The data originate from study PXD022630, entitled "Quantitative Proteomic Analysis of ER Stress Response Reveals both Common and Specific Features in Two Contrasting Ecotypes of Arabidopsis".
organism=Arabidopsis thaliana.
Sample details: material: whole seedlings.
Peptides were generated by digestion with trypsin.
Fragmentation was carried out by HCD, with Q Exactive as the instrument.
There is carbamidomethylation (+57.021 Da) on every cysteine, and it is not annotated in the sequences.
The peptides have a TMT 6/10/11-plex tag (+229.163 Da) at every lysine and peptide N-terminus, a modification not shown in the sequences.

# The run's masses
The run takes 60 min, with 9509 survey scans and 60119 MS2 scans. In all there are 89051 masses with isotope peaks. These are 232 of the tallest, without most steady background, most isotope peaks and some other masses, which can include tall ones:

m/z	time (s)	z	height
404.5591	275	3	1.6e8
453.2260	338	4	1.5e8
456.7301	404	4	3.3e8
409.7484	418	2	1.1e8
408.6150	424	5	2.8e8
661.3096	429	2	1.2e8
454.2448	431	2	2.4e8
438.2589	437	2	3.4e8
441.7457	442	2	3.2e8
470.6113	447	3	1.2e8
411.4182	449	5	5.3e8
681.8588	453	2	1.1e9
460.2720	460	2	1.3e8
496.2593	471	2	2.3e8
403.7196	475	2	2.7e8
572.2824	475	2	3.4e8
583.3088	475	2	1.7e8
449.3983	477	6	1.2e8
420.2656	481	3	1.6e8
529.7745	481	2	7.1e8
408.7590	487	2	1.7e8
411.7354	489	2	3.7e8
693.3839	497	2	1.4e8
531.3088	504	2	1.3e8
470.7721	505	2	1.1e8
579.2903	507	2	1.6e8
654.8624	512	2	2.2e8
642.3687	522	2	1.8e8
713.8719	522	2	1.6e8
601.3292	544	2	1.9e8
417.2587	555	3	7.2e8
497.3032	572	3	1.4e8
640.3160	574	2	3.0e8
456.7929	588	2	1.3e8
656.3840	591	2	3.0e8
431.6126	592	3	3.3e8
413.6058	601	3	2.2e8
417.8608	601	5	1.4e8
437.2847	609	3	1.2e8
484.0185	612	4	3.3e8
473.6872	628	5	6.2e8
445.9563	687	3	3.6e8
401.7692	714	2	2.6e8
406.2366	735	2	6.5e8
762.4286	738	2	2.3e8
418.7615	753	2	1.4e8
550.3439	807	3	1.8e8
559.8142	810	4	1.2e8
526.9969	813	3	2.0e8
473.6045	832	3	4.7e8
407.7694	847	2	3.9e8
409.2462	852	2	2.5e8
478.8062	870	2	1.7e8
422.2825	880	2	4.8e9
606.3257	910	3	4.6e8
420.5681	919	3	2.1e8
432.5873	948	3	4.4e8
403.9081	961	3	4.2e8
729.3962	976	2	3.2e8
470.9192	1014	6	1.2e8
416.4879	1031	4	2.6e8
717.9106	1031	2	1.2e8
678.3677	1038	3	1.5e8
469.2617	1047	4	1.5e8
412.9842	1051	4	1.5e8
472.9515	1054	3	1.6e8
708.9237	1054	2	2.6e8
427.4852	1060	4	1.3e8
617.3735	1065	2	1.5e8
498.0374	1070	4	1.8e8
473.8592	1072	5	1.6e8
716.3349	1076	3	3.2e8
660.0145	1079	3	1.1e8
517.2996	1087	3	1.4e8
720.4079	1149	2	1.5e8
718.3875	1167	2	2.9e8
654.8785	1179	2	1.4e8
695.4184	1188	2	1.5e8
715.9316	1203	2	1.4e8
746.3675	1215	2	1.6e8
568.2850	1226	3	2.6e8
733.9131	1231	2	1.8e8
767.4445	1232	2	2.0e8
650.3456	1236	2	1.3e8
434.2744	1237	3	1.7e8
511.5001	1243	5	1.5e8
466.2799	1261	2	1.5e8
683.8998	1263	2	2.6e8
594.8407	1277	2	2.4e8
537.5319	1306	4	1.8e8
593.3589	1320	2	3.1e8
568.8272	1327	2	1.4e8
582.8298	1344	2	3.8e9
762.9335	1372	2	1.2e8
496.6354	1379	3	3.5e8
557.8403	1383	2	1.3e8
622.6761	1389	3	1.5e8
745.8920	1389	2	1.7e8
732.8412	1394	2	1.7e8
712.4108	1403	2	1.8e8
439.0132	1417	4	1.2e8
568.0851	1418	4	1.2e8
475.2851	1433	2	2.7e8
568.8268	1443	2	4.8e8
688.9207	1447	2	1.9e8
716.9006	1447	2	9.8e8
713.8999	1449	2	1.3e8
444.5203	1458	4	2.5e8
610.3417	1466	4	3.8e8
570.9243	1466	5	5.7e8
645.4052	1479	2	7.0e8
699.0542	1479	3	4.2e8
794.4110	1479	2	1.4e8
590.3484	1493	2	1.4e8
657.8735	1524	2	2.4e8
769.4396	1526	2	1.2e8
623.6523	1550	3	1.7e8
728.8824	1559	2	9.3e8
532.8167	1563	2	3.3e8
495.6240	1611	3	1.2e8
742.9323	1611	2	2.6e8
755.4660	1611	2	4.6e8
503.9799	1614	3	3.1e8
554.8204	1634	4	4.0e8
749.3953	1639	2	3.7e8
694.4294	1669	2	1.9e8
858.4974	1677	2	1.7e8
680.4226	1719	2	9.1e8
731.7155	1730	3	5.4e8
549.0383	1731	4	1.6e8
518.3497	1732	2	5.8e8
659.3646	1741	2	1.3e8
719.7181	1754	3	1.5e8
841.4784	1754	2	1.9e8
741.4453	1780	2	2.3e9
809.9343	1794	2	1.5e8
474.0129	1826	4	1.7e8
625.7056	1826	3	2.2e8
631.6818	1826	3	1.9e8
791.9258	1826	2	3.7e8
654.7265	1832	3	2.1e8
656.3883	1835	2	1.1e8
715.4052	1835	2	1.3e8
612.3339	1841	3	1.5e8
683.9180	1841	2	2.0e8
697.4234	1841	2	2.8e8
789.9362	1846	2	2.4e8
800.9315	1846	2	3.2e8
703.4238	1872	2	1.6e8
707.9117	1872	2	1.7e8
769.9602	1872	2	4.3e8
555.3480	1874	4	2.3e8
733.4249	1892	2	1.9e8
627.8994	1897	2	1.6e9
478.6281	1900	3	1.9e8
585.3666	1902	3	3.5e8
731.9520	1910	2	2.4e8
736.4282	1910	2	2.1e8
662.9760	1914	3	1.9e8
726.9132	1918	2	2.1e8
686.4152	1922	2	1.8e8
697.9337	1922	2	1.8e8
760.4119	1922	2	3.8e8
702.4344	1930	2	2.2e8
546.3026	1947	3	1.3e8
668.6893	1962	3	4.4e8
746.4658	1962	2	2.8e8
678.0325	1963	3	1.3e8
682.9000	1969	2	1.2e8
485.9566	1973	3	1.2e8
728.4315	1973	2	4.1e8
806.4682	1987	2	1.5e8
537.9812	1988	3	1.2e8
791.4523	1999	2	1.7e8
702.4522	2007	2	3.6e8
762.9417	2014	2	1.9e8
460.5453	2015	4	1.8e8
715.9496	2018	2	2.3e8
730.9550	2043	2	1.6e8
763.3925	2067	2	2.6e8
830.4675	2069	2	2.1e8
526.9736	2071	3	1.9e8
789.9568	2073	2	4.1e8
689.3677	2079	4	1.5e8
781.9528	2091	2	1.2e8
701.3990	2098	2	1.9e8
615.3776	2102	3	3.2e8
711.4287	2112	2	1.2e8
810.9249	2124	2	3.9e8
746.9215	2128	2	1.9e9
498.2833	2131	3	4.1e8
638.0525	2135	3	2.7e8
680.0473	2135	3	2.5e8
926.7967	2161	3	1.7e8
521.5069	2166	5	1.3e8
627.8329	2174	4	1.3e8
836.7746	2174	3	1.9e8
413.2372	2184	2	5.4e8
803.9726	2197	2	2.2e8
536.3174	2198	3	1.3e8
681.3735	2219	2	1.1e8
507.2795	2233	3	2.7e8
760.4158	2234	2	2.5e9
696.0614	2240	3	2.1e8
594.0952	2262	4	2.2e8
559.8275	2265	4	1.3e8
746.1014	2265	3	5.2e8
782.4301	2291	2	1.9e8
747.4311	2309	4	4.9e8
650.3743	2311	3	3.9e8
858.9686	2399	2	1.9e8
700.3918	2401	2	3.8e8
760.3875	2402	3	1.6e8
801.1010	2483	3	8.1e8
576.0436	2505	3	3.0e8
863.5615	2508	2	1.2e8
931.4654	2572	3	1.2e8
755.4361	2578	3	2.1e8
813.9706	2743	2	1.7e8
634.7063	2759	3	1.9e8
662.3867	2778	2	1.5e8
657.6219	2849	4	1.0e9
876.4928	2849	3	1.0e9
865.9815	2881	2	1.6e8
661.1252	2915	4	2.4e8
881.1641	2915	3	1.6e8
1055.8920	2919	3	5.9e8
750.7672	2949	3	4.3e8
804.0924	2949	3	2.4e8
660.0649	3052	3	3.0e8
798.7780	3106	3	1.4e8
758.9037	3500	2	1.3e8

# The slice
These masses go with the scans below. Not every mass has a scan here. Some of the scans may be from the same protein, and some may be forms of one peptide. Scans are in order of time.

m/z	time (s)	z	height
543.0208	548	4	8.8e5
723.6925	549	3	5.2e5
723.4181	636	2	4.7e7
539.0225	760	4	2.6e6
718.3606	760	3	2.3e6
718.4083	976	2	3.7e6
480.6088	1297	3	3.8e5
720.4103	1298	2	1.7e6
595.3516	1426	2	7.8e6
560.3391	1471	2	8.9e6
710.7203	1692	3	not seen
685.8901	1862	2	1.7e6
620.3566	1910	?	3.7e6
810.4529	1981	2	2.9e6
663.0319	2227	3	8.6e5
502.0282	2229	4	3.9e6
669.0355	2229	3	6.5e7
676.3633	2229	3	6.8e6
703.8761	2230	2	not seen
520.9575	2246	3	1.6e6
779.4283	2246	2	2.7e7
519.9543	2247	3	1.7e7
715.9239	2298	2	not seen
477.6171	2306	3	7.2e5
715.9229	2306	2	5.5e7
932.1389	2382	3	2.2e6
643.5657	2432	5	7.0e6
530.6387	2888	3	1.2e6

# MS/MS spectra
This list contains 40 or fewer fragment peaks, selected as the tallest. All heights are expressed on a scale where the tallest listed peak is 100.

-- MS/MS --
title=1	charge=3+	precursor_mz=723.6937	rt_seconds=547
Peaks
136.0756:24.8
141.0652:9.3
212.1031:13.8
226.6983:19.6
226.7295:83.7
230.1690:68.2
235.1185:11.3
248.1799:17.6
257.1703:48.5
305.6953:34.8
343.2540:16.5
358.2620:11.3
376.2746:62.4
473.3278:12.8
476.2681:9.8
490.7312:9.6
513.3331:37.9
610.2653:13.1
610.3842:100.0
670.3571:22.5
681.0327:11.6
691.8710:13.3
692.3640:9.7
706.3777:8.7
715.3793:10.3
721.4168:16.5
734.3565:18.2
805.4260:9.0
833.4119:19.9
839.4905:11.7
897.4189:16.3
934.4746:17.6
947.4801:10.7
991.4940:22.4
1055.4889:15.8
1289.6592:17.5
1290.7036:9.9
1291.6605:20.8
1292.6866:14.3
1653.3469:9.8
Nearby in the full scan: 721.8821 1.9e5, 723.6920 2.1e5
Candidates:
  M[+15.9949]VEEYTGM[+15.9949]QTQPHK: very high, 99%
Source protein: 2-isopropylmalate synthase 2, chloroplastic (IPMS2, Q9C550) (or a close relative)
Fragment annotation: 376.2746: y1; 513.3331: y2; 257.1703: y2²⁺; 610.3842: y3; 305.6953: y3²⁺; 839.4905: y5; 476.2681: b2; 734.3565: b4; 897.4189: b5; 1055.4889: b7; 358.2620: y1-H2O; 721.4168: y4-NH3; 670.3571: b4-CH4SO; 833.4119: b5-CH4SO; 934.4746: b6-CH4SO; 991.4940: b7-CH4SO; 235.1185: internal-PH; 136.0756: imm(Y); 230.1690: cleaved tag

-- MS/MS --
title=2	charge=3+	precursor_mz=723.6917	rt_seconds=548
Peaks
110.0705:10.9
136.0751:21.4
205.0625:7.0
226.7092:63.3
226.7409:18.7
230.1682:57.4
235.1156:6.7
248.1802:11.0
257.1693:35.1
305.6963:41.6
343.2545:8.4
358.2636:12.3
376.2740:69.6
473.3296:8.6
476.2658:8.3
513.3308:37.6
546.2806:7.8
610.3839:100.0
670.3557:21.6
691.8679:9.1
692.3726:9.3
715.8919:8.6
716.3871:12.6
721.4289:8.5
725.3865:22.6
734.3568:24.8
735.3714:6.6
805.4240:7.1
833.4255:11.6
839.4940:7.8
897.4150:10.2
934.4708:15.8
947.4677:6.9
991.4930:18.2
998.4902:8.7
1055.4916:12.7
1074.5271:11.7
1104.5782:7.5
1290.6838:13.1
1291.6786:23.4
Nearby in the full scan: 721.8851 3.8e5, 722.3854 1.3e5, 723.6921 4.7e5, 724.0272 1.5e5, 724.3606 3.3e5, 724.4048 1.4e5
Same precursor as scan 1 and at about the same time. Shared peaks include scan 1's b5, b7, y1, y2, y2²⁺, y3, y3²⁺ and y5.
Candidates:
  M[+15.9949]VEEYTGM[+15.9949]QTQPHK: very high, 99%
Source protein: 2-isopropylmalate synthase 2, chloroplastic (IPMS2, Q9C550) (or a close relative)
Fragment annotation: 376.2740: y1; 513.3308: y2; 257.1693: y2²⁺; 610.3839: y3; 305.6963: y3²⁺; 839.4940: y5; 476.2658: b2; 734.3568: b4; 897.4150: b5; 1055.4916: b7; 358.2636: y1-H2O; 721.4289: y4-NH3; 670.3557: b4-CH4SO; 833.4255: b5-CH4SO; 934.4708: b6-CH4SO; 991.4930: b7-CH4SO; 205.0625: internal-GM[+15.9949]; 235.1156: internal-PH; 110.0705: imm(H); 136.0751: imm(Y); 230.1682: cleaved tag; 735.3714: b4 M+1

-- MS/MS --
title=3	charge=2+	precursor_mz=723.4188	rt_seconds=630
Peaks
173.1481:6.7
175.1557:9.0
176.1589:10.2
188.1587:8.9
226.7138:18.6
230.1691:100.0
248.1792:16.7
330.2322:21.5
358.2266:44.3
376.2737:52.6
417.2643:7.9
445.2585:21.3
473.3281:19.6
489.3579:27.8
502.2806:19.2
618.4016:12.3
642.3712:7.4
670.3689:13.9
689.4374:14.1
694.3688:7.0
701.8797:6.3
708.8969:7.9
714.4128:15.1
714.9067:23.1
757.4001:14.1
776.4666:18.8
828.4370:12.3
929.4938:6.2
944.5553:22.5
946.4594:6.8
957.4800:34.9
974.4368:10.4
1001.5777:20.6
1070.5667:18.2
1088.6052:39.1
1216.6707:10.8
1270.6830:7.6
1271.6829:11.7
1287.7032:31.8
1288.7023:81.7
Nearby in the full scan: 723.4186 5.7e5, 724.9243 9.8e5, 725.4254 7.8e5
Candidates:
  QSGPASAEIK: very high, 99%
Source protein: Protein disulfide isomerase-like 1-1 (PDIL1-1, Q9XI01)
Fragment annotation: 376.2737: y1; 489.3579: y2; 618.4016: y3; 689.4374: y4; 776.4666: y5; 944.5553: y7; 1001.5777: y8; 1088.6052: y9; 358.2266: b1; 445.2585: b2; 502.2806: b3; 670.3689: b5; 757.4001: b6; 828.4370: b7; 957.4800: b8; 1070.5667: b9; 330.2322: a1; 417.2643: a2; 642.3712: a5; 929.4938: a8; 714.4128: precursor-H2O²⁺; 714.9067: precursor-NH3²⁺; 230.1691: cleaved tag

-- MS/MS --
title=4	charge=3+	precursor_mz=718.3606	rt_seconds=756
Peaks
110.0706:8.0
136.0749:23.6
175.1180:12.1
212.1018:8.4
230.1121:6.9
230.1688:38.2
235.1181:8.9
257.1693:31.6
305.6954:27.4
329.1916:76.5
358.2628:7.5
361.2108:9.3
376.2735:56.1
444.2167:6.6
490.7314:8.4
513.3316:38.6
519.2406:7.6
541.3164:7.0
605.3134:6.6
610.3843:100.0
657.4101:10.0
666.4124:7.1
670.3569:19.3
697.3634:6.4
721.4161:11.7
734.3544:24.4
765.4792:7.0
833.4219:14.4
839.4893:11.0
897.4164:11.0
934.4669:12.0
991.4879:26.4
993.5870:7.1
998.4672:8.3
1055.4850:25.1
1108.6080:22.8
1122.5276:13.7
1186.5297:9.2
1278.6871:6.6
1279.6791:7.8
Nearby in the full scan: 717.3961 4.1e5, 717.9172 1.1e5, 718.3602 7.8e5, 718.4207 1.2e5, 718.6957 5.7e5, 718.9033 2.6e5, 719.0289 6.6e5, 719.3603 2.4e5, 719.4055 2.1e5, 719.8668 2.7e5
Against scan 2, the neutral mass is about 15.99 Da lighter. Shared peaks include scan 2's b5, b7, y1, y2, y2²⁺, y3, y3²⁺ and y5.
Candidates:
  M[+15.9949]VEEYTGMQTQPHK: very high, 99%
Source protein: 2-isopropylmalate synthase 2, chloroplastic (IPMS2, Q9C550) (or a close relative)
Fragment annotation: 376.2735: y1; 513.3316: y2; 257.1693: y2²⁺; 610.3843: y3; 305.6954: y3²⁺; 839.4893: y5; 605.3134: b3; 734.3544: b4; 897.4164: b5; 998.4672: b6; 1055.4850: b7; 1186.5297: b8; 358.2628: y1-H2O; 721.4161: y4-NH3; 361.2108: y4-NH3²⁺; 541.3164: b3-CH4SO; 670.3569: b4-CH4SO; 833.4219: b5-CH4SO; 934.4669: b6-CH4SO; 991.4879: b7-CH4SO; 1122.5276: b8-CH4SO; 212.1018: internal-QT-H2O; 230.1121: internal-QT; 235.1181: internal-PH; 110.0706: imm(H); 136.0749: imm(Y); 230.1688: cleaved tag

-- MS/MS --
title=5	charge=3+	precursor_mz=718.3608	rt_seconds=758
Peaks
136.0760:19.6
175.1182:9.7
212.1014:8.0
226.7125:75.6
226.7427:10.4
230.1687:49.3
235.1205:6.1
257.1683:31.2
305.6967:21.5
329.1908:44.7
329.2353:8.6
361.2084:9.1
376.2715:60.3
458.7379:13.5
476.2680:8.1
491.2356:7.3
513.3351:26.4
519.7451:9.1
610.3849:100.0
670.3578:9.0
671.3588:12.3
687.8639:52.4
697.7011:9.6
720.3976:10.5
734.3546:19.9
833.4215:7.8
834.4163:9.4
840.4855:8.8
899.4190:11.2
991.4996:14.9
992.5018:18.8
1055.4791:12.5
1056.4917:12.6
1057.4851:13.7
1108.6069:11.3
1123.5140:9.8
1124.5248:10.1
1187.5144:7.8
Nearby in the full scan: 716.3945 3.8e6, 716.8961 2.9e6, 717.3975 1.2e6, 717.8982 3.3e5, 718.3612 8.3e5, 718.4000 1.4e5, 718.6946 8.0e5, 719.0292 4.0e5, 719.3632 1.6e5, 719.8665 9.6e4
Same precursor as scan 4 and at about the same time. Shared peaks include that scan's b4, b7, y1, y2, y2²⁺, y3 and y3²⁺.
Candidates:
  M[+15.9949]VEEYTGMQTQPHK: high, 90%
Source protein: 2-isopropylmalate synthase 2, chloroplastic (IPMS2, Q9C550) (or a close relative)
Fragment annotation: 376.2715: y1; 513.3351: y2; 257.1683: y2²⁺; 610.3849: y3; 305.6967: y3²⁺; 476.2680: b2; 734.3546: b4; 1055.4791: b7; 361.2084: y4-NH3²⁺; 670.3578: b4-CH4SO; 833.4215: b5-CH4SO; 136.0760: imm(Y); 230.1687: cleaved tag; 1056.4917: b7 M+1; 1057.4851: b7 M+2

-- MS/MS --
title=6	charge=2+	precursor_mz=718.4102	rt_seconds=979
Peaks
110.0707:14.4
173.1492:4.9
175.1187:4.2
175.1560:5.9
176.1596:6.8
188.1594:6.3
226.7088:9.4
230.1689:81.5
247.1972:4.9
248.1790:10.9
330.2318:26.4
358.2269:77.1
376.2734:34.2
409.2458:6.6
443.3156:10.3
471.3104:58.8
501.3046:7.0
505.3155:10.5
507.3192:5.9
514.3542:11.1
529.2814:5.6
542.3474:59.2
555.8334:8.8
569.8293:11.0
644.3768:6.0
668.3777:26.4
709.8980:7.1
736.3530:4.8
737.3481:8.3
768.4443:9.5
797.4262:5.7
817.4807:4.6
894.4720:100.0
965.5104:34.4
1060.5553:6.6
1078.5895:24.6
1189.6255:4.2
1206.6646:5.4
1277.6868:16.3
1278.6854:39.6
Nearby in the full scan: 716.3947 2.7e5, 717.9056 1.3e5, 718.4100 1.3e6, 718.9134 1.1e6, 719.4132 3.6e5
Candidates:
  QLAPEYEK: very high, 99%
Source protein: Protein disulfide isomerase-like 1-1 (PDIL1-1, Q9XI01)
Fragment annotation: 376.2734: y1; 505.3155: y2; 668.3777: y3; 797.4262: y4; 894.4720: y5; 965.5104: y6; 1078.5895: y7; 358.2269: b1; 471.3104: b2; 542.3474: b3; 768.4443: b5; 1060.5553: b7; 330.2318: a1; 443.3156: a2; 514.3542: a3; 709.8980: precursor-NH3²⁺; 230.1689: cleaved tag

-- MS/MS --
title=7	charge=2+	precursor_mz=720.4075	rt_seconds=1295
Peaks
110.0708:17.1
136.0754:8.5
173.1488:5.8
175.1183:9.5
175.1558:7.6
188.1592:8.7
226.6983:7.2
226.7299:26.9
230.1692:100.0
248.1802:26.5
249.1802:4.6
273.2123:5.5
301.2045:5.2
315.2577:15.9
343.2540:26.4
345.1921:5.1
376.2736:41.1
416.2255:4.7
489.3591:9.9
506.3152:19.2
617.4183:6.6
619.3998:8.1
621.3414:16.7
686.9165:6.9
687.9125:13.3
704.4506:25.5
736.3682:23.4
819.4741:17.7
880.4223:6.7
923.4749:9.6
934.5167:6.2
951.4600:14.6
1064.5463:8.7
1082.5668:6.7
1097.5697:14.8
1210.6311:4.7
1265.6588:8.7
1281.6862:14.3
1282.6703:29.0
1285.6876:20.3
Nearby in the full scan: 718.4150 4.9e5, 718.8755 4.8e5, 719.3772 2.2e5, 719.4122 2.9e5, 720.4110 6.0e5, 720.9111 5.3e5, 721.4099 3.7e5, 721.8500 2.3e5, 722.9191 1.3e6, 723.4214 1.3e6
Candidates:
  LYDDSGALK: very high, 99%
Source protein: Hydrolase family protein / HAD-superfamily protein (At3g45740, A0A5S9XI54)
Fragment annotation: 376.2736: y1; 489.3591: y2; 617.4183: y4; 704.4506: y5; 819.4741: y6; 1097.5697: y8; 343.2540: b1; 506.3152: b2; 621.3414: b3; 736.3682: b4; 880.4223: b6; 951.4600: b7; 1064.5463: b8; 315.2577: a1; 923.4749: a7; 136.0754: imm(Y); 230.1692: cleaved tag

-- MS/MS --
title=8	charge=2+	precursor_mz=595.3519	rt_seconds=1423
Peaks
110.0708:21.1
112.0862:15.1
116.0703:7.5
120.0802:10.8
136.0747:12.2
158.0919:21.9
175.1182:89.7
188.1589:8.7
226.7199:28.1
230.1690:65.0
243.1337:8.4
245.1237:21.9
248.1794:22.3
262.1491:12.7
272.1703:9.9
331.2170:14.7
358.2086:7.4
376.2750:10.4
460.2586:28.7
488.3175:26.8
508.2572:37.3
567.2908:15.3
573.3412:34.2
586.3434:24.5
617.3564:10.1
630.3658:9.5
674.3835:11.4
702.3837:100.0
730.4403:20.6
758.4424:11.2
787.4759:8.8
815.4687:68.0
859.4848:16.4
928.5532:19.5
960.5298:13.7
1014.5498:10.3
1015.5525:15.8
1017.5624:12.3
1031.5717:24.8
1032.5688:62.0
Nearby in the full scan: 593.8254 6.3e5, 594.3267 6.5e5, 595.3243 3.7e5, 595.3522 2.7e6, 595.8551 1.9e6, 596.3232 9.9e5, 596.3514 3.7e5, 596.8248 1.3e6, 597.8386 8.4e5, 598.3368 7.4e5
Candidates:
  TEIELLSR: very high, 99%
Source protein: Leucine-rich repeat receptor protein kinase HPCA1 (HPCA1, Q8GZ99) (or a close relative)
Fragment annotation: 175.1182: y1; 262.1491: y2; 488.3175: y4; 617.3564: y5; 730.4403: y6; 859.4848: y7; 331.2170: b1; 460.2586: b2; 573.3412: b3; 702.3837: b4; 815.4687: b5; 928.5532: b6; 158.0919: y1-NH3; 245.1237: y2-NH3; 358.2086: y3-NH3; 674.3835: a4; 787.4759: a5; 586.3434: precursor-H2O²⁺; 243.1337: internal-EI; 112.0862: imm(R-NH3); 230.1690: cleaved tag

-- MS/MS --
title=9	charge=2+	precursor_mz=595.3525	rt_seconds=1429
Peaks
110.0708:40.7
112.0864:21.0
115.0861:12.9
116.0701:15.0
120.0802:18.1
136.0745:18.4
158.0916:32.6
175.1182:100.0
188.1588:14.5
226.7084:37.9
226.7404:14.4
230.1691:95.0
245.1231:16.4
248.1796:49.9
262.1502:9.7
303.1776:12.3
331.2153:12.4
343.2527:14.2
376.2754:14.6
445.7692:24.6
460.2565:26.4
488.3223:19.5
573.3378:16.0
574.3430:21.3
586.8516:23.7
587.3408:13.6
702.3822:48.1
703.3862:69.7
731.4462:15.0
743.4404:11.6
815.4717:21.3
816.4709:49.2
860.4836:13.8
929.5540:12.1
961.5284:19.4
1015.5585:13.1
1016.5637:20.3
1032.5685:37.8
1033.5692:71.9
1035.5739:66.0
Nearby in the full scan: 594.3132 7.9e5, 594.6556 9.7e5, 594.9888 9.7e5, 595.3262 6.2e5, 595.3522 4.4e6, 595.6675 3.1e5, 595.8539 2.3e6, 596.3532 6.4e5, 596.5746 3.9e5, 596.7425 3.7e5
The same precursor as scan 8 and at about the same time. Recurring here: scan 8's b1, b2, b3, b4, b5, y1, y2 and y4.
Candidates:
  TEIELLSR: very high, 99%
Source protein: Leucine-rich repeat receptor protein kinase HPCA1 (HPCA1, Q8GZ99) (or a close relative)
Fragment annotation: 175.1182: y1; 262.1502: y2; 488.3223: y4; 331.2153: b1; 460.2565: b2; 573.3378: b3; 702.3822: b4; 815.4717: b5; 1015.5585: b7; 158.0916: y1-NH3; 245.1231: y2-NH3; 112.0864: imm(R-NH3); 230.1691: cleaved tag

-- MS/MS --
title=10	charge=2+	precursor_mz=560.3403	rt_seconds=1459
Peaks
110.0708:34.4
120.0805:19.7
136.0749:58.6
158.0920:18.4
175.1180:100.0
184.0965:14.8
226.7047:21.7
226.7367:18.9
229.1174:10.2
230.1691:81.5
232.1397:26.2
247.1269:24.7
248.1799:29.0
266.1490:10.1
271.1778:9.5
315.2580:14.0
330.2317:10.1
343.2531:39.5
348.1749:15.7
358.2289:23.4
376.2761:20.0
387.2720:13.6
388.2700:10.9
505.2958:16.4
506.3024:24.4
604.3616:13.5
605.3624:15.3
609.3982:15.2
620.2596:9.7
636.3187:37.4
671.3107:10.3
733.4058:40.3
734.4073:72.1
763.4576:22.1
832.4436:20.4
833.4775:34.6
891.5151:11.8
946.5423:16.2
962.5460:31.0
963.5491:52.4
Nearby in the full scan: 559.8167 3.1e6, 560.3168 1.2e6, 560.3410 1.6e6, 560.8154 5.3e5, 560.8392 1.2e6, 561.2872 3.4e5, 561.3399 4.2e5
Candidates:
  QFVEVLR: very high, 99%
Source protein: GrpE protein homolog (C24_LOCUS3506, A0A5S9WM58)
Fragment annotation: 175.1180: y1; 387.2720: y3; 358.2289: b1; 505.2958: b2; 604.3616: b3; 733.4058: b4; 158.0920: y1-NH3; 271.1778: y2-NH3; 330.2317: a1; 120.0805: imm(F); 230.1691: cleaved tag

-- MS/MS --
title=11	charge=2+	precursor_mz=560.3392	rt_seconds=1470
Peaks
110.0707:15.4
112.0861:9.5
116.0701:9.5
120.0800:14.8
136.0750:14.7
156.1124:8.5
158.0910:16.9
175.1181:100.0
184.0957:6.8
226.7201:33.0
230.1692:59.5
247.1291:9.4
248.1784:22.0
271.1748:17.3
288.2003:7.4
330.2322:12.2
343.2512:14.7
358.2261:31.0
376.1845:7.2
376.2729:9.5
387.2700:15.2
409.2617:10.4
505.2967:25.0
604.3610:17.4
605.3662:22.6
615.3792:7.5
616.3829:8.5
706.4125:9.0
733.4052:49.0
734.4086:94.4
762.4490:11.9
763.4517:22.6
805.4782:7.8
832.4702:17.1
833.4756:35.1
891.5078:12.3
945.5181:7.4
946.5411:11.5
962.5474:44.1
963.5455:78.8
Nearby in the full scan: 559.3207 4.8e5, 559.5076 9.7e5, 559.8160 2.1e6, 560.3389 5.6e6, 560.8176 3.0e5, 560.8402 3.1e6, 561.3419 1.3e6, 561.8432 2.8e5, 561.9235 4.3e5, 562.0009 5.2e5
The same precursor as scan 10 and at about the same time. Shared peaks include that scan's b1, b2, b3, b4, y1 and y3.
Candidates:
  QFVEVLR: very high, 99%
Source protein: GrpE protein homolog (C24_LOCUS3506, A0A5S9WM58)
Fragment annotation: 175.1181: y1; 288.2003: y2; 387.2700: y3; 615.3792: y5; 762.4490: y6; 358.2261: b1; 505.2967: b2; 604.3610: b3; 733.4052: b4; 832.4702: b5; 158.0910: y1-NH3; 271.1748: y2-NH3; 330.2322: a1; 376.1845: internal-FVE; 112.0861: imm(R-NH3); 120.0800: imm(F); 230.1692: cleaved tag

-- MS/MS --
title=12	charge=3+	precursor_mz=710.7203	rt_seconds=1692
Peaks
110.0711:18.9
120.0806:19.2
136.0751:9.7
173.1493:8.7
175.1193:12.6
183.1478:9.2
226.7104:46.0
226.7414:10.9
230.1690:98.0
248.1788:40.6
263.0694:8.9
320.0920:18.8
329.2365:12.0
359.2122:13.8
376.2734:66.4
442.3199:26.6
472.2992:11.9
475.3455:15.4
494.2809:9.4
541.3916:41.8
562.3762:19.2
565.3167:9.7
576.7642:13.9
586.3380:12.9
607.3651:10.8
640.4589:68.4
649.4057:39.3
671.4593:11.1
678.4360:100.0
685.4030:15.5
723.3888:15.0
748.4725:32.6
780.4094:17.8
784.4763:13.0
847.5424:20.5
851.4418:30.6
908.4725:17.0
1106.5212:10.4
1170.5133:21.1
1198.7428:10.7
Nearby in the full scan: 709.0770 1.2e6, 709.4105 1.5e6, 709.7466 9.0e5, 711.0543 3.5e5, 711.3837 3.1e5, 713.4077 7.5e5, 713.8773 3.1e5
Candidates:
  TFSGTGAGM[+15.9949]DIVVSSVK: very high, 99%
Source protein: 2-isopropylmalate synthase 2, chloroplastic (IPMS2, Q9C550) (or a close relative)
Fragment annotation: 376.2734: y1; 475.3455: y2; 562.3762: y3; 649.4057: y4; 748.4725: y5; 847.5424: y6; 565.3167: b3; 723.3888: b5; 780.4094: b6; 851.4418: b7; 908.4725: b8; 1170.5133: b10; 472.2992: y7-NH3²⁺; 1106.5212: b10-CH4SO; 320.0920: internal-GM[+15.9949]D; 120.0806: imm(F); 230.1690: cleaved tag

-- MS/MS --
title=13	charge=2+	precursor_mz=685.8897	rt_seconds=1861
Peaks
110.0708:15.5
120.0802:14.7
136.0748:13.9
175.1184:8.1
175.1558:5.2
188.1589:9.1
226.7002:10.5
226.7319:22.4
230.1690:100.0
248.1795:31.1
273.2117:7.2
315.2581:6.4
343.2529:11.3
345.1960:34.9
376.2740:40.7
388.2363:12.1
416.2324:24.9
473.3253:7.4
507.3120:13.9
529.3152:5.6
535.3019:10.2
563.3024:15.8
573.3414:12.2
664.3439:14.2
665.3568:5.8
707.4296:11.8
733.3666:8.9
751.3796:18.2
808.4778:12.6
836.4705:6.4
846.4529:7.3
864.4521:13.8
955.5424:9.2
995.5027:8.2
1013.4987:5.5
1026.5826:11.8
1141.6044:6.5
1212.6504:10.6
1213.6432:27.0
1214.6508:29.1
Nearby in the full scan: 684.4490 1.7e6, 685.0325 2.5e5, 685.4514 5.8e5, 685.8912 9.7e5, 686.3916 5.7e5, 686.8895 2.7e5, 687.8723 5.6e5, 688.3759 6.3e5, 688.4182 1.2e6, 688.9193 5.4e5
Candidates:
  DAFTSLMK: very high, 99%
Source protein: 2-oxoglutarate (2OG) and Fe(II)-dependent oxygenase superfamily protein (C24_LOCUS24868, A0A5S9YC64)
Fragment annotation: 376.2740: y1; 507.3120: y2; 707.4296: y4; 808.4778: y5; 955.5424: y6; 1026.5826: y7; 345.1960: b1; 416.2324: b2; 563.3024: b3; 664.3439: b4; 751.3796: b5; 995.5027: b7; 733.3666: b5-H2O; 846.4529: b6-H2O; 388.2363: a2; 535.3019: a3; 120.0802: imm(F); 230.1690: cleaved tag; 665.3568: b4 M+1

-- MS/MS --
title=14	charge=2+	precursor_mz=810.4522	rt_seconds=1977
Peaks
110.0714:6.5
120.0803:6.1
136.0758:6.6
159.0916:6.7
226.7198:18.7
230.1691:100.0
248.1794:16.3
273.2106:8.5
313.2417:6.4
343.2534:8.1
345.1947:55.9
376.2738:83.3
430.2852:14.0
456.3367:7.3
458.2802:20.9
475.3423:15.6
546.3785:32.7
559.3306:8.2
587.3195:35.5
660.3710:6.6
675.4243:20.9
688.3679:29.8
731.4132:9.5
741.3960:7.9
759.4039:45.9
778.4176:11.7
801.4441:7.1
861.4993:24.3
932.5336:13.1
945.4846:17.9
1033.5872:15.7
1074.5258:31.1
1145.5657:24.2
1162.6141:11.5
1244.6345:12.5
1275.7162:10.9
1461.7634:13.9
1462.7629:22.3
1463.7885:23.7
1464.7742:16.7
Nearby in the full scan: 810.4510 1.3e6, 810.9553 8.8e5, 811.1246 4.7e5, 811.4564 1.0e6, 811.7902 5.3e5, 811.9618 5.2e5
Candidates:
  DIETAWEAVK: very high, 99%
Source protein: 2-isopropylmalate synthase 2, chloroplastic (IPMS2, Q9C550)
Fragment annotation: 376.2738: y1; 475.3423: y2; 546.3785: y3; 675.4243: y4; 861.4993: y5; 932.5336: y6; 1033.5872: y7; 1162.6141: y8; 1275.7162: y9; 345.1947: b1; 458.2802: b2; 587.3195: b3; 688.3679: b4; 759.4039: b5; 945.4846: b6; 1074.5258: b7; 1145.5657: b8; 1244.6345: b9; 741.3960: b5-H2O; 430.2852: a2; 559.3306: a3; 660.3710: a4; 731.4132: a5; 801.4441: precursor-H2O²⁺; 159.0916: imm(W); 230.1691: cleaved tag

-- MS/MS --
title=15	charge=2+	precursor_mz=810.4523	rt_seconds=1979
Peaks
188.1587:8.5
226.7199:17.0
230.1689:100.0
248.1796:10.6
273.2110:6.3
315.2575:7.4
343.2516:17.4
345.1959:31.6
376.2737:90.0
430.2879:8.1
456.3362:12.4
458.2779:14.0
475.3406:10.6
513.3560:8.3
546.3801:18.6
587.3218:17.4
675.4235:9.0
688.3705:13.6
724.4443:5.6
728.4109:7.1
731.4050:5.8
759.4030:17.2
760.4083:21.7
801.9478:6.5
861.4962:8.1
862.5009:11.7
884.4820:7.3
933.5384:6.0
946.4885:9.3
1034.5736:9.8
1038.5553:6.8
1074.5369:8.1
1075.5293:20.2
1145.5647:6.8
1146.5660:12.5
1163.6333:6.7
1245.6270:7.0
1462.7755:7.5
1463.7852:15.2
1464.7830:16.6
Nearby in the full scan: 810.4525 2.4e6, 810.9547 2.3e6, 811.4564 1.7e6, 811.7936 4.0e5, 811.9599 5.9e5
Same precursor as scan 14 and at about the same time. Shared peaks include that scan's b5, b7, b8, y1, y2, y3, y4 and y5.
Candidates:
  DIETAWEAVK: very high, 99%
Source protein: 2-isopropylmalate synthase 2, chloroplastic (IPMS2, Q9C550)
Fragment annotation: 376.2737: y1; 475.3406: y2; 546.3801: y3; 675.4235: y4; 861.4962: y5; 345.1959: b1; 458.2779: b2; 587.3218: b3; 688.3705: b4; 759.4030: b5; 1074.5369: b7; 1145.5647: b8; 430.2879: a2; 731.4050: a5; 801.9478: precursor-NH3²⁺; 230.1689: cleaved tag

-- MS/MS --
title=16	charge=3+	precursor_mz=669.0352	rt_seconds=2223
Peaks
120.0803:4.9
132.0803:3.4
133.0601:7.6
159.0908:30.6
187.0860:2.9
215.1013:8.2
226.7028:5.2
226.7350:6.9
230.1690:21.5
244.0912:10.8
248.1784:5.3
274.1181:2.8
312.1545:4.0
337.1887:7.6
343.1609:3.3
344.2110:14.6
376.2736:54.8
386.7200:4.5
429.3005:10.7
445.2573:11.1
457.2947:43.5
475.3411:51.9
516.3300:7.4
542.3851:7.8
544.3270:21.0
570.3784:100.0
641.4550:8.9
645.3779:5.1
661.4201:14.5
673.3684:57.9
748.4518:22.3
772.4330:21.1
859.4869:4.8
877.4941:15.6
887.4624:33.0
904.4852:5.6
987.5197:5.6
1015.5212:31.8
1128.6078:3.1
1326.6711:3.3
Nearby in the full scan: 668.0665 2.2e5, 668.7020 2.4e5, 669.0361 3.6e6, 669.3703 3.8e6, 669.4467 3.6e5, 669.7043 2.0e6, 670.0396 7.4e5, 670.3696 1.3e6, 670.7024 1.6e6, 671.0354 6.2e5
Candidates:
  TNVEVDQIESWVK: very high, 98%
Source protein: Protein disulfide isomerase-like 1-1 (PDIL1-1, Q9XI01)
Fragment annotation: 376.2736: y1; 475.3411: y2; 661.4201: y3; 748.4518: y4; 877.4941: y5; 445.2573: b2; 544.3270: b3; 673.3684: b4; 772.4330: b5; 887.4624: b6; 1015.5212: b7; 1128.6078: b8; 859.4869: y5-H2O; 1326.6711: b10-H2O; 516.3300: a3; 645.3779: a4; 987.5197: a7; 215.1013: internal-VD; 244.0912: internal-DQ; 274.1181: internal-SW; 343.1609: internal-NVE; 159.0908: imm(W); 230.1690: cleaved tag

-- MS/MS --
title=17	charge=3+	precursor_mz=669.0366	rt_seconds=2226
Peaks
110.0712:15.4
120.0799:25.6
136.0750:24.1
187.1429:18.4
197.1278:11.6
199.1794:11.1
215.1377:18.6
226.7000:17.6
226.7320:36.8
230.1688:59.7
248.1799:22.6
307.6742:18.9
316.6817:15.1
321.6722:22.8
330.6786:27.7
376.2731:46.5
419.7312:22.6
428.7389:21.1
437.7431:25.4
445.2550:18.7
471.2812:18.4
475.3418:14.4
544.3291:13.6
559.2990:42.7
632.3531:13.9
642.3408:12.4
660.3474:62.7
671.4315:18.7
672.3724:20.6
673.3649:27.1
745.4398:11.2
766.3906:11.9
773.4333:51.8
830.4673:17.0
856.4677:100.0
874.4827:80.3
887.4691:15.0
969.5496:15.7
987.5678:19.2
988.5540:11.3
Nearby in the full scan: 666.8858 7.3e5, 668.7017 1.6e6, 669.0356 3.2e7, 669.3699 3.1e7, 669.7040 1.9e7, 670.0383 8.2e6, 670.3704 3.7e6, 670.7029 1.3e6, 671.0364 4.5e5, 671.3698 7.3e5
Same precursor as scan 16 and at about the same time. Recurring here: scan 16's b2, b3, b4, b6, y1 and y2.
Candidates:
  TNVEVDQIESWVK: high, 90%
Source protein: Protein disulfide isomerase-like 1-1 (PDIL1-1, Q9XI01)
Fragment annotation: 376.2731: y1; 475.3418: y2; 445.2550: b2; 544.3291: b3; 673.3649: b4; 887.4691: b6; 230.1688: cleaved tag

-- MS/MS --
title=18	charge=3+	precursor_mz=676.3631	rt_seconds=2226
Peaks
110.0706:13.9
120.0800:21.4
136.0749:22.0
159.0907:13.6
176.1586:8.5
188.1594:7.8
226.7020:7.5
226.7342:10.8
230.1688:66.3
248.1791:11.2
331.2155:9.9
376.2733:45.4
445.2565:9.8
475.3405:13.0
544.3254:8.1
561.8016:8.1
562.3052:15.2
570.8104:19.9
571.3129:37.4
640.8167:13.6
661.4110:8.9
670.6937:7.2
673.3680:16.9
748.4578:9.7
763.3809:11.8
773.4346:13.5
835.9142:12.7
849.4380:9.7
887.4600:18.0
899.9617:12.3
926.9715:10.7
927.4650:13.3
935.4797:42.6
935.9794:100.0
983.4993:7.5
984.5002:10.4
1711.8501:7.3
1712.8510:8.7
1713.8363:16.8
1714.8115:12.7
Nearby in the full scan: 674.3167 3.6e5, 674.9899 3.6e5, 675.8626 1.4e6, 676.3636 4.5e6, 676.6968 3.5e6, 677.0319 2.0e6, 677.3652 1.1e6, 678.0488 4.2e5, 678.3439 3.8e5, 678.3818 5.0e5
Candidates: none found

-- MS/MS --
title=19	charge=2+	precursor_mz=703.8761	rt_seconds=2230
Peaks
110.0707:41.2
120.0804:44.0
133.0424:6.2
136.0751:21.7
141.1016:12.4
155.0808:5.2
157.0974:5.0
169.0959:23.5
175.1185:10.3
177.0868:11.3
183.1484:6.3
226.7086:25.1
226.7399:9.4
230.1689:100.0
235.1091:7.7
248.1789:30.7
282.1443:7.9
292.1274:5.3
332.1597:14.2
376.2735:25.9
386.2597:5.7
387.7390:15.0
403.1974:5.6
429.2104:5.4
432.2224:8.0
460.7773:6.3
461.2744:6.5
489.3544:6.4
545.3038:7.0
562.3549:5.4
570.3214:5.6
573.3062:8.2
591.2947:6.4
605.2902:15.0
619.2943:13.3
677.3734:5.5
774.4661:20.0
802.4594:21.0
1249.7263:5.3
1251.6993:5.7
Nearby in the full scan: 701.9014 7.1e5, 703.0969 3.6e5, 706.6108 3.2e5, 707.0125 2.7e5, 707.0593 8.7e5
Candidates: unidentified

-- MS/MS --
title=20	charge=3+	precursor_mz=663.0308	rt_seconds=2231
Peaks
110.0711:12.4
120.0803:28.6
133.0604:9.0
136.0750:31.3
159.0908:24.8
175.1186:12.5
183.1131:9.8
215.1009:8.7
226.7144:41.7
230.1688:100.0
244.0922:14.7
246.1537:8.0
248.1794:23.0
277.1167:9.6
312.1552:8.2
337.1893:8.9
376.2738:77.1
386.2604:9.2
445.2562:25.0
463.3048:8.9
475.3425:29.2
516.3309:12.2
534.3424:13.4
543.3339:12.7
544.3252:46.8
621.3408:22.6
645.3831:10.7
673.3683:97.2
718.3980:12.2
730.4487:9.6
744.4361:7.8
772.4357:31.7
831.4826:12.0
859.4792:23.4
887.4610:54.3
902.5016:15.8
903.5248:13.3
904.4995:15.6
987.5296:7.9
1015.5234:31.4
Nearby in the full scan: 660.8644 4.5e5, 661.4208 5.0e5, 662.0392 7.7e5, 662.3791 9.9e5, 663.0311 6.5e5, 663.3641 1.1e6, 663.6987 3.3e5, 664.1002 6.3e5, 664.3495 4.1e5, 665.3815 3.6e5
Compared with scan 16, the neutral mass is about 18.01 Da lighter. Shared peaks include that scan's b2, b3, b4, b5, b6, b7, y1 and y2. Moved by the same mass: that scan's y4 to 730.4487, y5 to 859.4792.
Candidates:
  TNVEVDQIES[-18.0106]WVK: moderate, 80%
  TNVEVDQIE[-18.0106]SWVK: very low, 10%
The fragments leave the site open.
Source protein: Protein disulfide isomerase-like 1-1 (PDIL1-1, Q9XI01)
Fragment annotation (first sequence): 376.2738: y1; 475.3425: y2; 730.4487: y4; 859.4792: y5; 445.2562: b2; 544.3252: b3; 673.3683: b4; 772.4357: b5; 887.4610: b6; 1015.5234: b7; 516.3309: a3; 645.3831: a4; 744.4361: a5; 987.5296: a7; 215.1009: internal-VD; 244.0922: internal-DQ; 312.1552: internal-IES[-18.0106]; 159.0908: imm(W); 230.1688: cleaved tag

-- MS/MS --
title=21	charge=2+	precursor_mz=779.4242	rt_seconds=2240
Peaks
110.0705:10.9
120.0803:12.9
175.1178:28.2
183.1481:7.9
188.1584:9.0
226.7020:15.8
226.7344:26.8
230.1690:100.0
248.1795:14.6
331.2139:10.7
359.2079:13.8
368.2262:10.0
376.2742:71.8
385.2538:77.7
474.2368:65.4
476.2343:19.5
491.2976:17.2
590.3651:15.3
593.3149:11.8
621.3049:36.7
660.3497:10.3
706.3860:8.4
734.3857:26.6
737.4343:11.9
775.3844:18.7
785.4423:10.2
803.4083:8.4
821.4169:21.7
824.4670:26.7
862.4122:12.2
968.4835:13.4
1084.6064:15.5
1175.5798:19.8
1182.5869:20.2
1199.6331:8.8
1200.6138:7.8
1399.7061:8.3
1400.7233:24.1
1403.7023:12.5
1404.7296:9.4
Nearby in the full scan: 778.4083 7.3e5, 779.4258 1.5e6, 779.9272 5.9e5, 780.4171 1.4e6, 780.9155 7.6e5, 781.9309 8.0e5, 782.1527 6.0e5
Candidates:
  EDFISFVDK: high, 90%
Source protein: Protein disulfide isomerase-like 1-1 (PDIL1-1, Q9XI01)
Fragment annotation: 376.2742: y1; 491.2976: y2; 590.3651: y3; 737.4343: y4; 824.4670: y5; 1084.6064: y7; 1199.6331: y8; 359.2079: b1; 474.2368: b2; 621.3049: b3; 734.3857: b4; 821.4169: b5; 968.4835: b6; 1182.5869: b8; 803.4083: b5-H2O; 331.2139: a1; 593.3149: a3; 706.3860: a4; 120.0803: imm(F); 230.1690: cleaved tag
Probably co-isolated: MDAIDSVVDPLR (2+, m/z 780.41): 175.1178: y1; 385.2538: y3; 476.2343: b2; 660.3497: b4; 775.3844: b5; 785.4423: y7; 862.4122: b6; 1175.5798: b9

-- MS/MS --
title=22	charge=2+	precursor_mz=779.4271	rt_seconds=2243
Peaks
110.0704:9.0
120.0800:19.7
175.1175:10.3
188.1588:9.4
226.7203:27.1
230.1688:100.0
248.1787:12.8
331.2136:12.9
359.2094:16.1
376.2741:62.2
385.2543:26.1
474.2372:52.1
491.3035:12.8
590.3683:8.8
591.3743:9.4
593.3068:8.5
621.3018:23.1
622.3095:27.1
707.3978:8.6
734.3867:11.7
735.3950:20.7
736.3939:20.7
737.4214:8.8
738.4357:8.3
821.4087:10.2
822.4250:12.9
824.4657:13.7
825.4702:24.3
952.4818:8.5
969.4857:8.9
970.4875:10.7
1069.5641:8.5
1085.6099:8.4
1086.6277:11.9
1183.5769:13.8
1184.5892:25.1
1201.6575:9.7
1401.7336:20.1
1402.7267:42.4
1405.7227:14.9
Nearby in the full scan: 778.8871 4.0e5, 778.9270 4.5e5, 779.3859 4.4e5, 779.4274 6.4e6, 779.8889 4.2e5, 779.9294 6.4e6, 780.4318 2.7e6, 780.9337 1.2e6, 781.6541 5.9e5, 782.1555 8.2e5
Same precursor as scan 21 and at about the same time. Recurring here: scan 21's b3, b4, b5, y1, y2, y3, y4 and y5.
Candidates:
  EDFISFVDK: very high, 99%
Source protein: Protein disulfide isomerase-like 1-1 (PDIL1-1, Q9XI01)
Fragment annotation: 376.2741: y1; 491.3035: y2; 590.3683: y3; 737.4214: y4; 824.4657: y5; 359.2094: b1; 474.2372: b2; 621.3018: b3; 734.3867: b4; 821.4087: b5; 331.2136: a1; 593.3068: a3; 120.0800: imm(F); 230.1688: cleaved tag; 738.4357: y4 M+1

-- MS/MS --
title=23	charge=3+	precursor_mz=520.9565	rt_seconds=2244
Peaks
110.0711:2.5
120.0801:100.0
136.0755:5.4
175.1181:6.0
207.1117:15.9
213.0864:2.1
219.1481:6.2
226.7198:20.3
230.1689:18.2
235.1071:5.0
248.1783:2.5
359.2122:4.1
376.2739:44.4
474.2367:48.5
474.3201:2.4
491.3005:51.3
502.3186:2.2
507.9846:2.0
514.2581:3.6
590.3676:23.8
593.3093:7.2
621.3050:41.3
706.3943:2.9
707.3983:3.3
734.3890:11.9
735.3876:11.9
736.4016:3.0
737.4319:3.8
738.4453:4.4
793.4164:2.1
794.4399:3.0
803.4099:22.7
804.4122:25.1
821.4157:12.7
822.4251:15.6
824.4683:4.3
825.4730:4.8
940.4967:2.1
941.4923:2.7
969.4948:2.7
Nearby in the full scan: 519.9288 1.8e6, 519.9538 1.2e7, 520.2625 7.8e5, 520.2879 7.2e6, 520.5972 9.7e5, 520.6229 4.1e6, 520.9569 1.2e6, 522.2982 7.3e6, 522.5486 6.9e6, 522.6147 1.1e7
Candidates:
  EDFISFVDK selected as M+3: very high, 99%
Source protein: Protein disulfide isomerase-like 1-1 (PDIL1-1, Q9XI01)
Fragment annotation: 376.2739: y1; 491.3005: y2; 590.3676: y3; 737.4319: y4; 824.4683: y5; 359.2122: b1; 474.2367: b2; 621.3050: b3; 734.3890: b4; 821.4157: b5; 803.4099: b5-H2O; 593.3093: a3; 706.3943: a4; 793.4164: a5; 207.1117: internal-SF-CO; 235.1071: internal-SF; 120.0801: imm(F); 230.1689: cleaved tag; 707.3983: a4 M+1; 735.3876: b4 M+1; 736.4016: b4 M+2; 738.4453: y4 M+1; 804.4122: b5-H2O M+1; 822.4251: b5 M+1; 825.4730: y5 M+1

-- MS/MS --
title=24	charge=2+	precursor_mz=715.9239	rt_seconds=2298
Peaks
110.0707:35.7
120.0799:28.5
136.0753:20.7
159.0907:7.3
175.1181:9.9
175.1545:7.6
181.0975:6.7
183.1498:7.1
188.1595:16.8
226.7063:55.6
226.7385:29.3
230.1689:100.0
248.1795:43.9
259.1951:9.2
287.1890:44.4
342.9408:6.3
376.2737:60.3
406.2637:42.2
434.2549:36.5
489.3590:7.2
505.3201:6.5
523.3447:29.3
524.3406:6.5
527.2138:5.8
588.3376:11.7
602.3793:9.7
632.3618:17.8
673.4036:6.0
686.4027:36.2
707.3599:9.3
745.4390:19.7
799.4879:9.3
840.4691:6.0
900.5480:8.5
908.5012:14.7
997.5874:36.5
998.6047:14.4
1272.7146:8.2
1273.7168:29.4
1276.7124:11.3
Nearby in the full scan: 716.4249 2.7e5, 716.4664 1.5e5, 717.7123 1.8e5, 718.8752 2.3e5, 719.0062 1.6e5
Candidates:
  GFPTIYFK: very high, 99%
Source protein: Protein disulfide isomerase-like 1-1 (PDIL1-1, Q9XI01)
Fragment annotation: 376.2737: y1; 523.3447: y2; 686.4027: y3; 799.4879: y4; 997.5874: y6; 287.1890: b1; 434.2549: b2; 632.3618: b4; 745.4390: b5; 908.5012: b6; 259.1951: a1; 406.2637: a2; 120.0799: imm(F); 136.0753: imm(Y); 230.1689: cleaved tag; 524.3406: y2 M+1; 998.6047: y6 M+1

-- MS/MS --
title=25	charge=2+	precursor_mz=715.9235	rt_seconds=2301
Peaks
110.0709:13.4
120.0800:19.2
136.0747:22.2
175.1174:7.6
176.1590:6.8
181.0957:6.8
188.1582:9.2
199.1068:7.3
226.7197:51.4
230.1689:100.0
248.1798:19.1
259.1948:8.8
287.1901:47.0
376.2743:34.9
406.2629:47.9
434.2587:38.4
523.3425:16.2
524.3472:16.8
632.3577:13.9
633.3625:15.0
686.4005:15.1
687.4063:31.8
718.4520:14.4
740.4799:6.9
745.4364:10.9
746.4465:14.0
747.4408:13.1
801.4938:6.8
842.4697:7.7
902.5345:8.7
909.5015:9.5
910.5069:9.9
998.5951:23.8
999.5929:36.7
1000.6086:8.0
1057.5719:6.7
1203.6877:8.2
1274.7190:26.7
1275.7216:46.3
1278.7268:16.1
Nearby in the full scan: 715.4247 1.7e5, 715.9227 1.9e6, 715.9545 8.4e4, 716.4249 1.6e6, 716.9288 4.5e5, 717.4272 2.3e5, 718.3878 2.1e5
The same precursor as scan 24 and at about the same time. The peaks in common include scan 24's b1, b2, b4, b5, y1, y2 and y3.
Candidates:
  GFPTIYFK: very high, 99%
Source protein: Protein disulfide isomerase-like 1-1 (PDIL1-1, Q9XI01)
Fragment annotation: 376.2743: y1; 523.3425: y2; 686.4005: y3; 287.1901: b1; 434.2587: b2; 632.3577: b4; 745.4364: b5; 259.1948: a1; 406.2629: a2; 120.0800: imm(F); 136.0747: imm(Y); 230.1689: cleaved tag

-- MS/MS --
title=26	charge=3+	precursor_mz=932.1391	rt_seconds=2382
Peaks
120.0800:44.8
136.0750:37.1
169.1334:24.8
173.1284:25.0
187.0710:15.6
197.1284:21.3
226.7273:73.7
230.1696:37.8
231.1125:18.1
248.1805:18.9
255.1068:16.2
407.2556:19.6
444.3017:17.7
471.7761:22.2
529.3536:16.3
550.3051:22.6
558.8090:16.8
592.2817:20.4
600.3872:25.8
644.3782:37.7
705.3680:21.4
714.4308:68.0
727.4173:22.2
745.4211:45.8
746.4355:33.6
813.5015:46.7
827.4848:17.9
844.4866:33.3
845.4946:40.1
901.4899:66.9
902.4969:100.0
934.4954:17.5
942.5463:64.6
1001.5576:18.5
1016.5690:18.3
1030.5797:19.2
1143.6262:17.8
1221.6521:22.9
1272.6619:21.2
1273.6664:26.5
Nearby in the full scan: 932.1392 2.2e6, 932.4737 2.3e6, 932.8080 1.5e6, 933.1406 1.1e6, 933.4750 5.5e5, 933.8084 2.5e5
Candidates:
  TIAETVGNTVDEN[+0.9840]GYVPVICGLSR: very low, 30%
  TIAETVGN[+0.9840]TVDENGYVPVICGLSR: very low, 15%
The fragments leave the site open.
Source protein: 2-isopropylmalate synthase 2, chloroplastic (IPMS2, Q9C550) (or a close relative), if the peptide is right
Fragment annotation (first sequence): 592.2817: y5; 705.3680: y6; 444.3017: b2; 644.3782: b4; 745.4211: b5; 844.4866: b6; 901.4899: b7; 727.4173: b5-H2O; 136.0750: imm(Y); 230.1696: cleaved tag; 746.4355: b5 M+1

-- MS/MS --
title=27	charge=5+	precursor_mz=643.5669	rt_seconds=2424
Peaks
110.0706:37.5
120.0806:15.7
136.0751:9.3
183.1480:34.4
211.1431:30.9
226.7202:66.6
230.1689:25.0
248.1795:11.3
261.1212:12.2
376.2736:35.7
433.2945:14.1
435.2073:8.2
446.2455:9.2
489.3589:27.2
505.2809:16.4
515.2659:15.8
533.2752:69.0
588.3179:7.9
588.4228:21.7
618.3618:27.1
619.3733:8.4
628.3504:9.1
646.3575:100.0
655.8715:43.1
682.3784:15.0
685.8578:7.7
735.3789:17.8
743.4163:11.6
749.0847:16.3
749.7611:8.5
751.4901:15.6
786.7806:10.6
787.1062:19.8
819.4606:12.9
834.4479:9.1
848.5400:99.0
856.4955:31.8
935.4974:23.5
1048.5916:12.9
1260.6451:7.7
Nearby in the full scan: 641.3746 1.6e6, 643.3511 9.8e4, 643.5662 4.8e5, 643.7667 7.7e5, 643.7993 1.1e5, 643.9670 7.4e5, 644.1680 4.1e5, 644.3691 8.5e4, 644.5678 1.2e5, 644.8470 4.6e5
Candidates:
  ESSIPLITVFDKDPNNHPYVIK: very high, 99%
Source protein: Protein disulfide isomerase-like 1-1 (PDIL1-1, Q9XI01)
Fragment annotation: 376.2736: y1; 489.3589: y2; 588.4228: y3; 751.4901: y4; 848.5400: y5; 655.8715: y9²⁺; 682.3784: y13³⁺; 749.0847: y15³⁺; 786.7806: y16³⁺; 446.2455: b2; 533.2752: b3; 646.3575: b4; 743.4163: b5; 856.4955: b6; 515.2659: b3-H2O; 628.3504: b4-H2O; 505.2809: a3; 618.3618: a4; 183.1480: internal-IP-CO; 211.1431: internal-IP; 261.1212: internal-PY; 588.3179: internal-DKD; 735.3789: internal-FDKD; 110.0706: imm(H); 120.0806: imm(F); 136.0751: imm(Y); 230.1689: cleaved tag; 619.3733: a4 M+1; 787.1062: y16³⁺ M+1

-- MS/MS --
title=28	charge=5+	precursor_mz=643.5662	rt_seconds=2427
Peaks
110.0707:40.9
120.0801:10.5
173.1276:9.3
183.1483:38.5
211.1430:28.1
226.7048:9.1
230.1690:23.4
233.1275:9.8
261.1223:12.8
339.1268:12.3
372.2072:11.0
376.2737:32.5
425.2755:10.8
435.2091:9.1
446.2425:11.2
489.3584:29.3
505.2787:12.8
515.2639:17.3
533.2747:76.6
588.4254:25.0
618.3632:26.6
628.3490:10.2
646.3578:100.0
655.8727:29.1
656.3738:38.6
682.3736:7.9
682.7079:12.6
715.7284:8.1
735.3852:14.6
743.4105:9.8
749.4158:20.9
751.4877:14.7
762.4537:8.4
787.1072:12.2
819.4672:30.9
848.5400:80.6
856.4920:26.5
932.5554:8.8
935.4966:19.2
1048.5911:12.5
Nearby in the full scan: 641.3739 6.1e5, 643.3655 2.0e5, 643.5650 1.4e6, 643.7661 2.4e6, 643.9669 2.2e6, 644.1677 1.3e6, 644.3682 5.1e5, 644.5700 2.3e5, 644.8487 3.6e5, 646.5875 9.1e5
The same precursor as scan 27 and at about the same time. Shared peaks include that scan's b6, y1, y2, y3, y4, y5, y9²⁺ and y13³⁺.
Candidates:
  ESSIPLITVFDKDPNNHPYVIK: very high, 99%
Source protein: Protein disulfide isomerase-like 1-1 (PDIL1-1, Q9XI01)
Fragment annotation: 376.2737: y1; 489.3584: y2; 588.4254: y3; 751.4877: y4; 848.5400: y5; 655.8727: y9²⁺; 682.3736: y13³⁺; 446.2425: b2; 533.2747: b3; 646.3578: b4; 743.4105: b5; 856.4920: b6; 515.2639: b3-H2O; 628.3490: b4-H2O; 505.2787: a3; 618.3632: a4; 183.1483: internal-IP-CO; 211.1430: internal-IP; 233.1275: internal-PY-CO; 261.1223: internal-PY; 425.2755: internal-PLIT; 735.3852: internal-FDKD; 110.0707: imm(H); 120.0801: imm(F); 230.1690: cleaved tag; 656.3738: y9²⁺ M+1; 682.7079: y13³⁺ M+1

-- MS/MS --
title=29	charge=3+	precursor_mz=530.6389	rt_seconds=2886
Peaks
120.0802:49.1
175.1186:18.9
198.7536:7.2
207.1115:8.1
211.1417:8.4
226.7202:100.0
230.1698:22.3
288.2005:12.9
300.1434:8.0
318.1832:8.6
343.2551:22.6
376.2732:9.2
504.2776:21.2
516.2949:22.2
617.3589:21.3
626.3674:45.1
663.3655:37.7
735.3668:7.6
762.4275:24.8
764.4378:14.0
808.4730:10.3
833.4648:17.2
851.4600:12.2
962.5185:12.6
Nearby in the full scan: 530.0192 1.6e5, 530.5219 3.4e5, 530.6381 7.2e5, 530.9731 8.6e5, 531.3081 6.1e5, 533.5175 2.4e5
Candidates:
  LPADISFLSELR: very high, 99%
Source protein: Leucine-rich repeat receptor protein kinase HPCA1 (HPCA1, Q8GZ99)
Fragment annotation: 175.1186: y1; 288.2005: y2; 504.2776: y4; 617.3589: y5; 764.4378: y6; 851.4600: y7; 343.2551: b1; 626.3674: b4; 833.4648: y7-H2O; 808.4730: b6-H2O; 120.0802: imm(F); 230.1698: cleaved tag

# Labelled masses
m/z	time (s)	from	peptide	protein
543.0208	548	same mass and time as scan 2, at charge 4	M[+15.9949]VEEYTGM[+15.9949]QTQPHK	IPMS2 (or a close relative)
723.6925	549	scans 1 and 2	M[+15.9949]VEEYTGM[+15.9949]QTQPHK	IPMS2 (or a close relative)
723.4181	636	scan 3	QSGPASAEIK	PDIL1-1
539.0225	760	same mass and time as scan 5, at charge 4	M[+15.9949]VEEYTGMQTQPHK	IPMS2 (or a close relative)
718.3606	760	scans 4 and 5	M[+15.9949]VEEYTGMQTQPHK	IPMS2 (or a close relative)
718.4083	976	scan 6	QLAPEYEK	PDIL1-1
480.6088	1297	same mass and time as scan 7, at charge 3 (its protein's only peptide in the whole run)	LYDDSGALK	Hydrolase family protein / HAD-superfamily protein (A0A5S9XI54) (rests on one peptide)
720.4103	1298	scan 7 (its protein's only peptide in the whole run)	LYDDSGALK	Hydrolase family protein / HAD-superfamily protein (A0A5S9XI54) (rests on one peptide)
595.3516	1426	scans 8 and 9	TEIELLSR	HPCA1 (or a close relative)
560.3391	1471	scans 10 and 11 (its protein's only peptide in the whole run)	QFVEVLR	GrpE protein homolog (A0A5S9WM58) (rests on one peptide)
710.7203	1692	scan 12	TFSGTGAGM[+15.9949]DIVVSSVK	IPMS2 (or a close relative)
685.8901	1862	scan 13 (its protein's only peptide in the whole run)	DAFTSLMK	2-oxoglutarate (2OG) and Fe(II)-dependent oxygenase superfamily protein (A0A5S9YC64) (rests on one peptide)
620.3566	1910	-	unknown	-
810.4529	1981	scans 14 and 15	DIETAWEAVK	IPMS2
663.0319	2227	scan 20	TNVEVDQIES[-18.0106]WVK (site uncertain)	PDIL1-1
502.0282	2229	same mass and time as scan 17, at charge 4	TNVEVDQIESWVK	PDIL1-1
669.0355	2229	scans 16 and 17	TNVEVDQIESWVK	PDIL1-1
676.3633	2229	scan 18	unknown	-
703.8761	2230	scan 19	unknown	-
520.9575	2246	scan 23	EDFISFVDK selected as M+3	PDIL1-1
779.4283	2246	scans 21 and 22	EDFISFVDK	PDIL1-1
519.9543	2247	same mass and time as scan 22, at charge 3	EDFISFVDK	PDIL1-1
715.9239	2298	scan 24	GFPTIYFK	PDIL1-1
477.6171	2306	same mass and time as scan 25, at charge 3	GFPTIYFK	PDIL1-1
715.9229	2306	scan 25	GFPTIYFK	PDIL1-1
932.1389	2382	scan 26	TIAETVGNTVDEN[+0.9840]GYVPVICGLSR (only a guess)	IPMS2 (or a close relative), if the peptide is right
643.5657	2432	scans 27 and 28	ESSIPLITVFDKDPNNHPYVIK	PDIL1-1
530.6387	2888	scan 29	LPADISFLSELR	HPCA1

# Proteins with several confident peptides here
- Scans 1, 2, 4, 5, 12, 14 and 15: 3 peptides of 2-isopropylmalate synthase 2, chloroplastic (IPMS2, Q9C550). These scans cover residues 170-179, 365-378 and 584-600 of its 631 residues. 2 of the peptides could also come from a close relative. Scan 26 may belong here too.
- Scans 3, 6, 16, 17, 20, 21, 22, 23, 24, 25, 27 and 28: 6 peptides of Protein disulfide isomerase-like 1-1 (PDIL1-1, Q9XI01). These scans cover residues 64-71, 139-148, 240-261, 340-352, 448-455 and 471-479 of its 501 residues.
- Scans 8, 9 and 29: 2 peptides of Leucine-rich repeat receptor protein kinase HPCA1 (HPCA1, Q8GZ99). These scans cover residues 81-92 and 674-681 of its 953 residues. 1 of the peptides could also come from a close relative.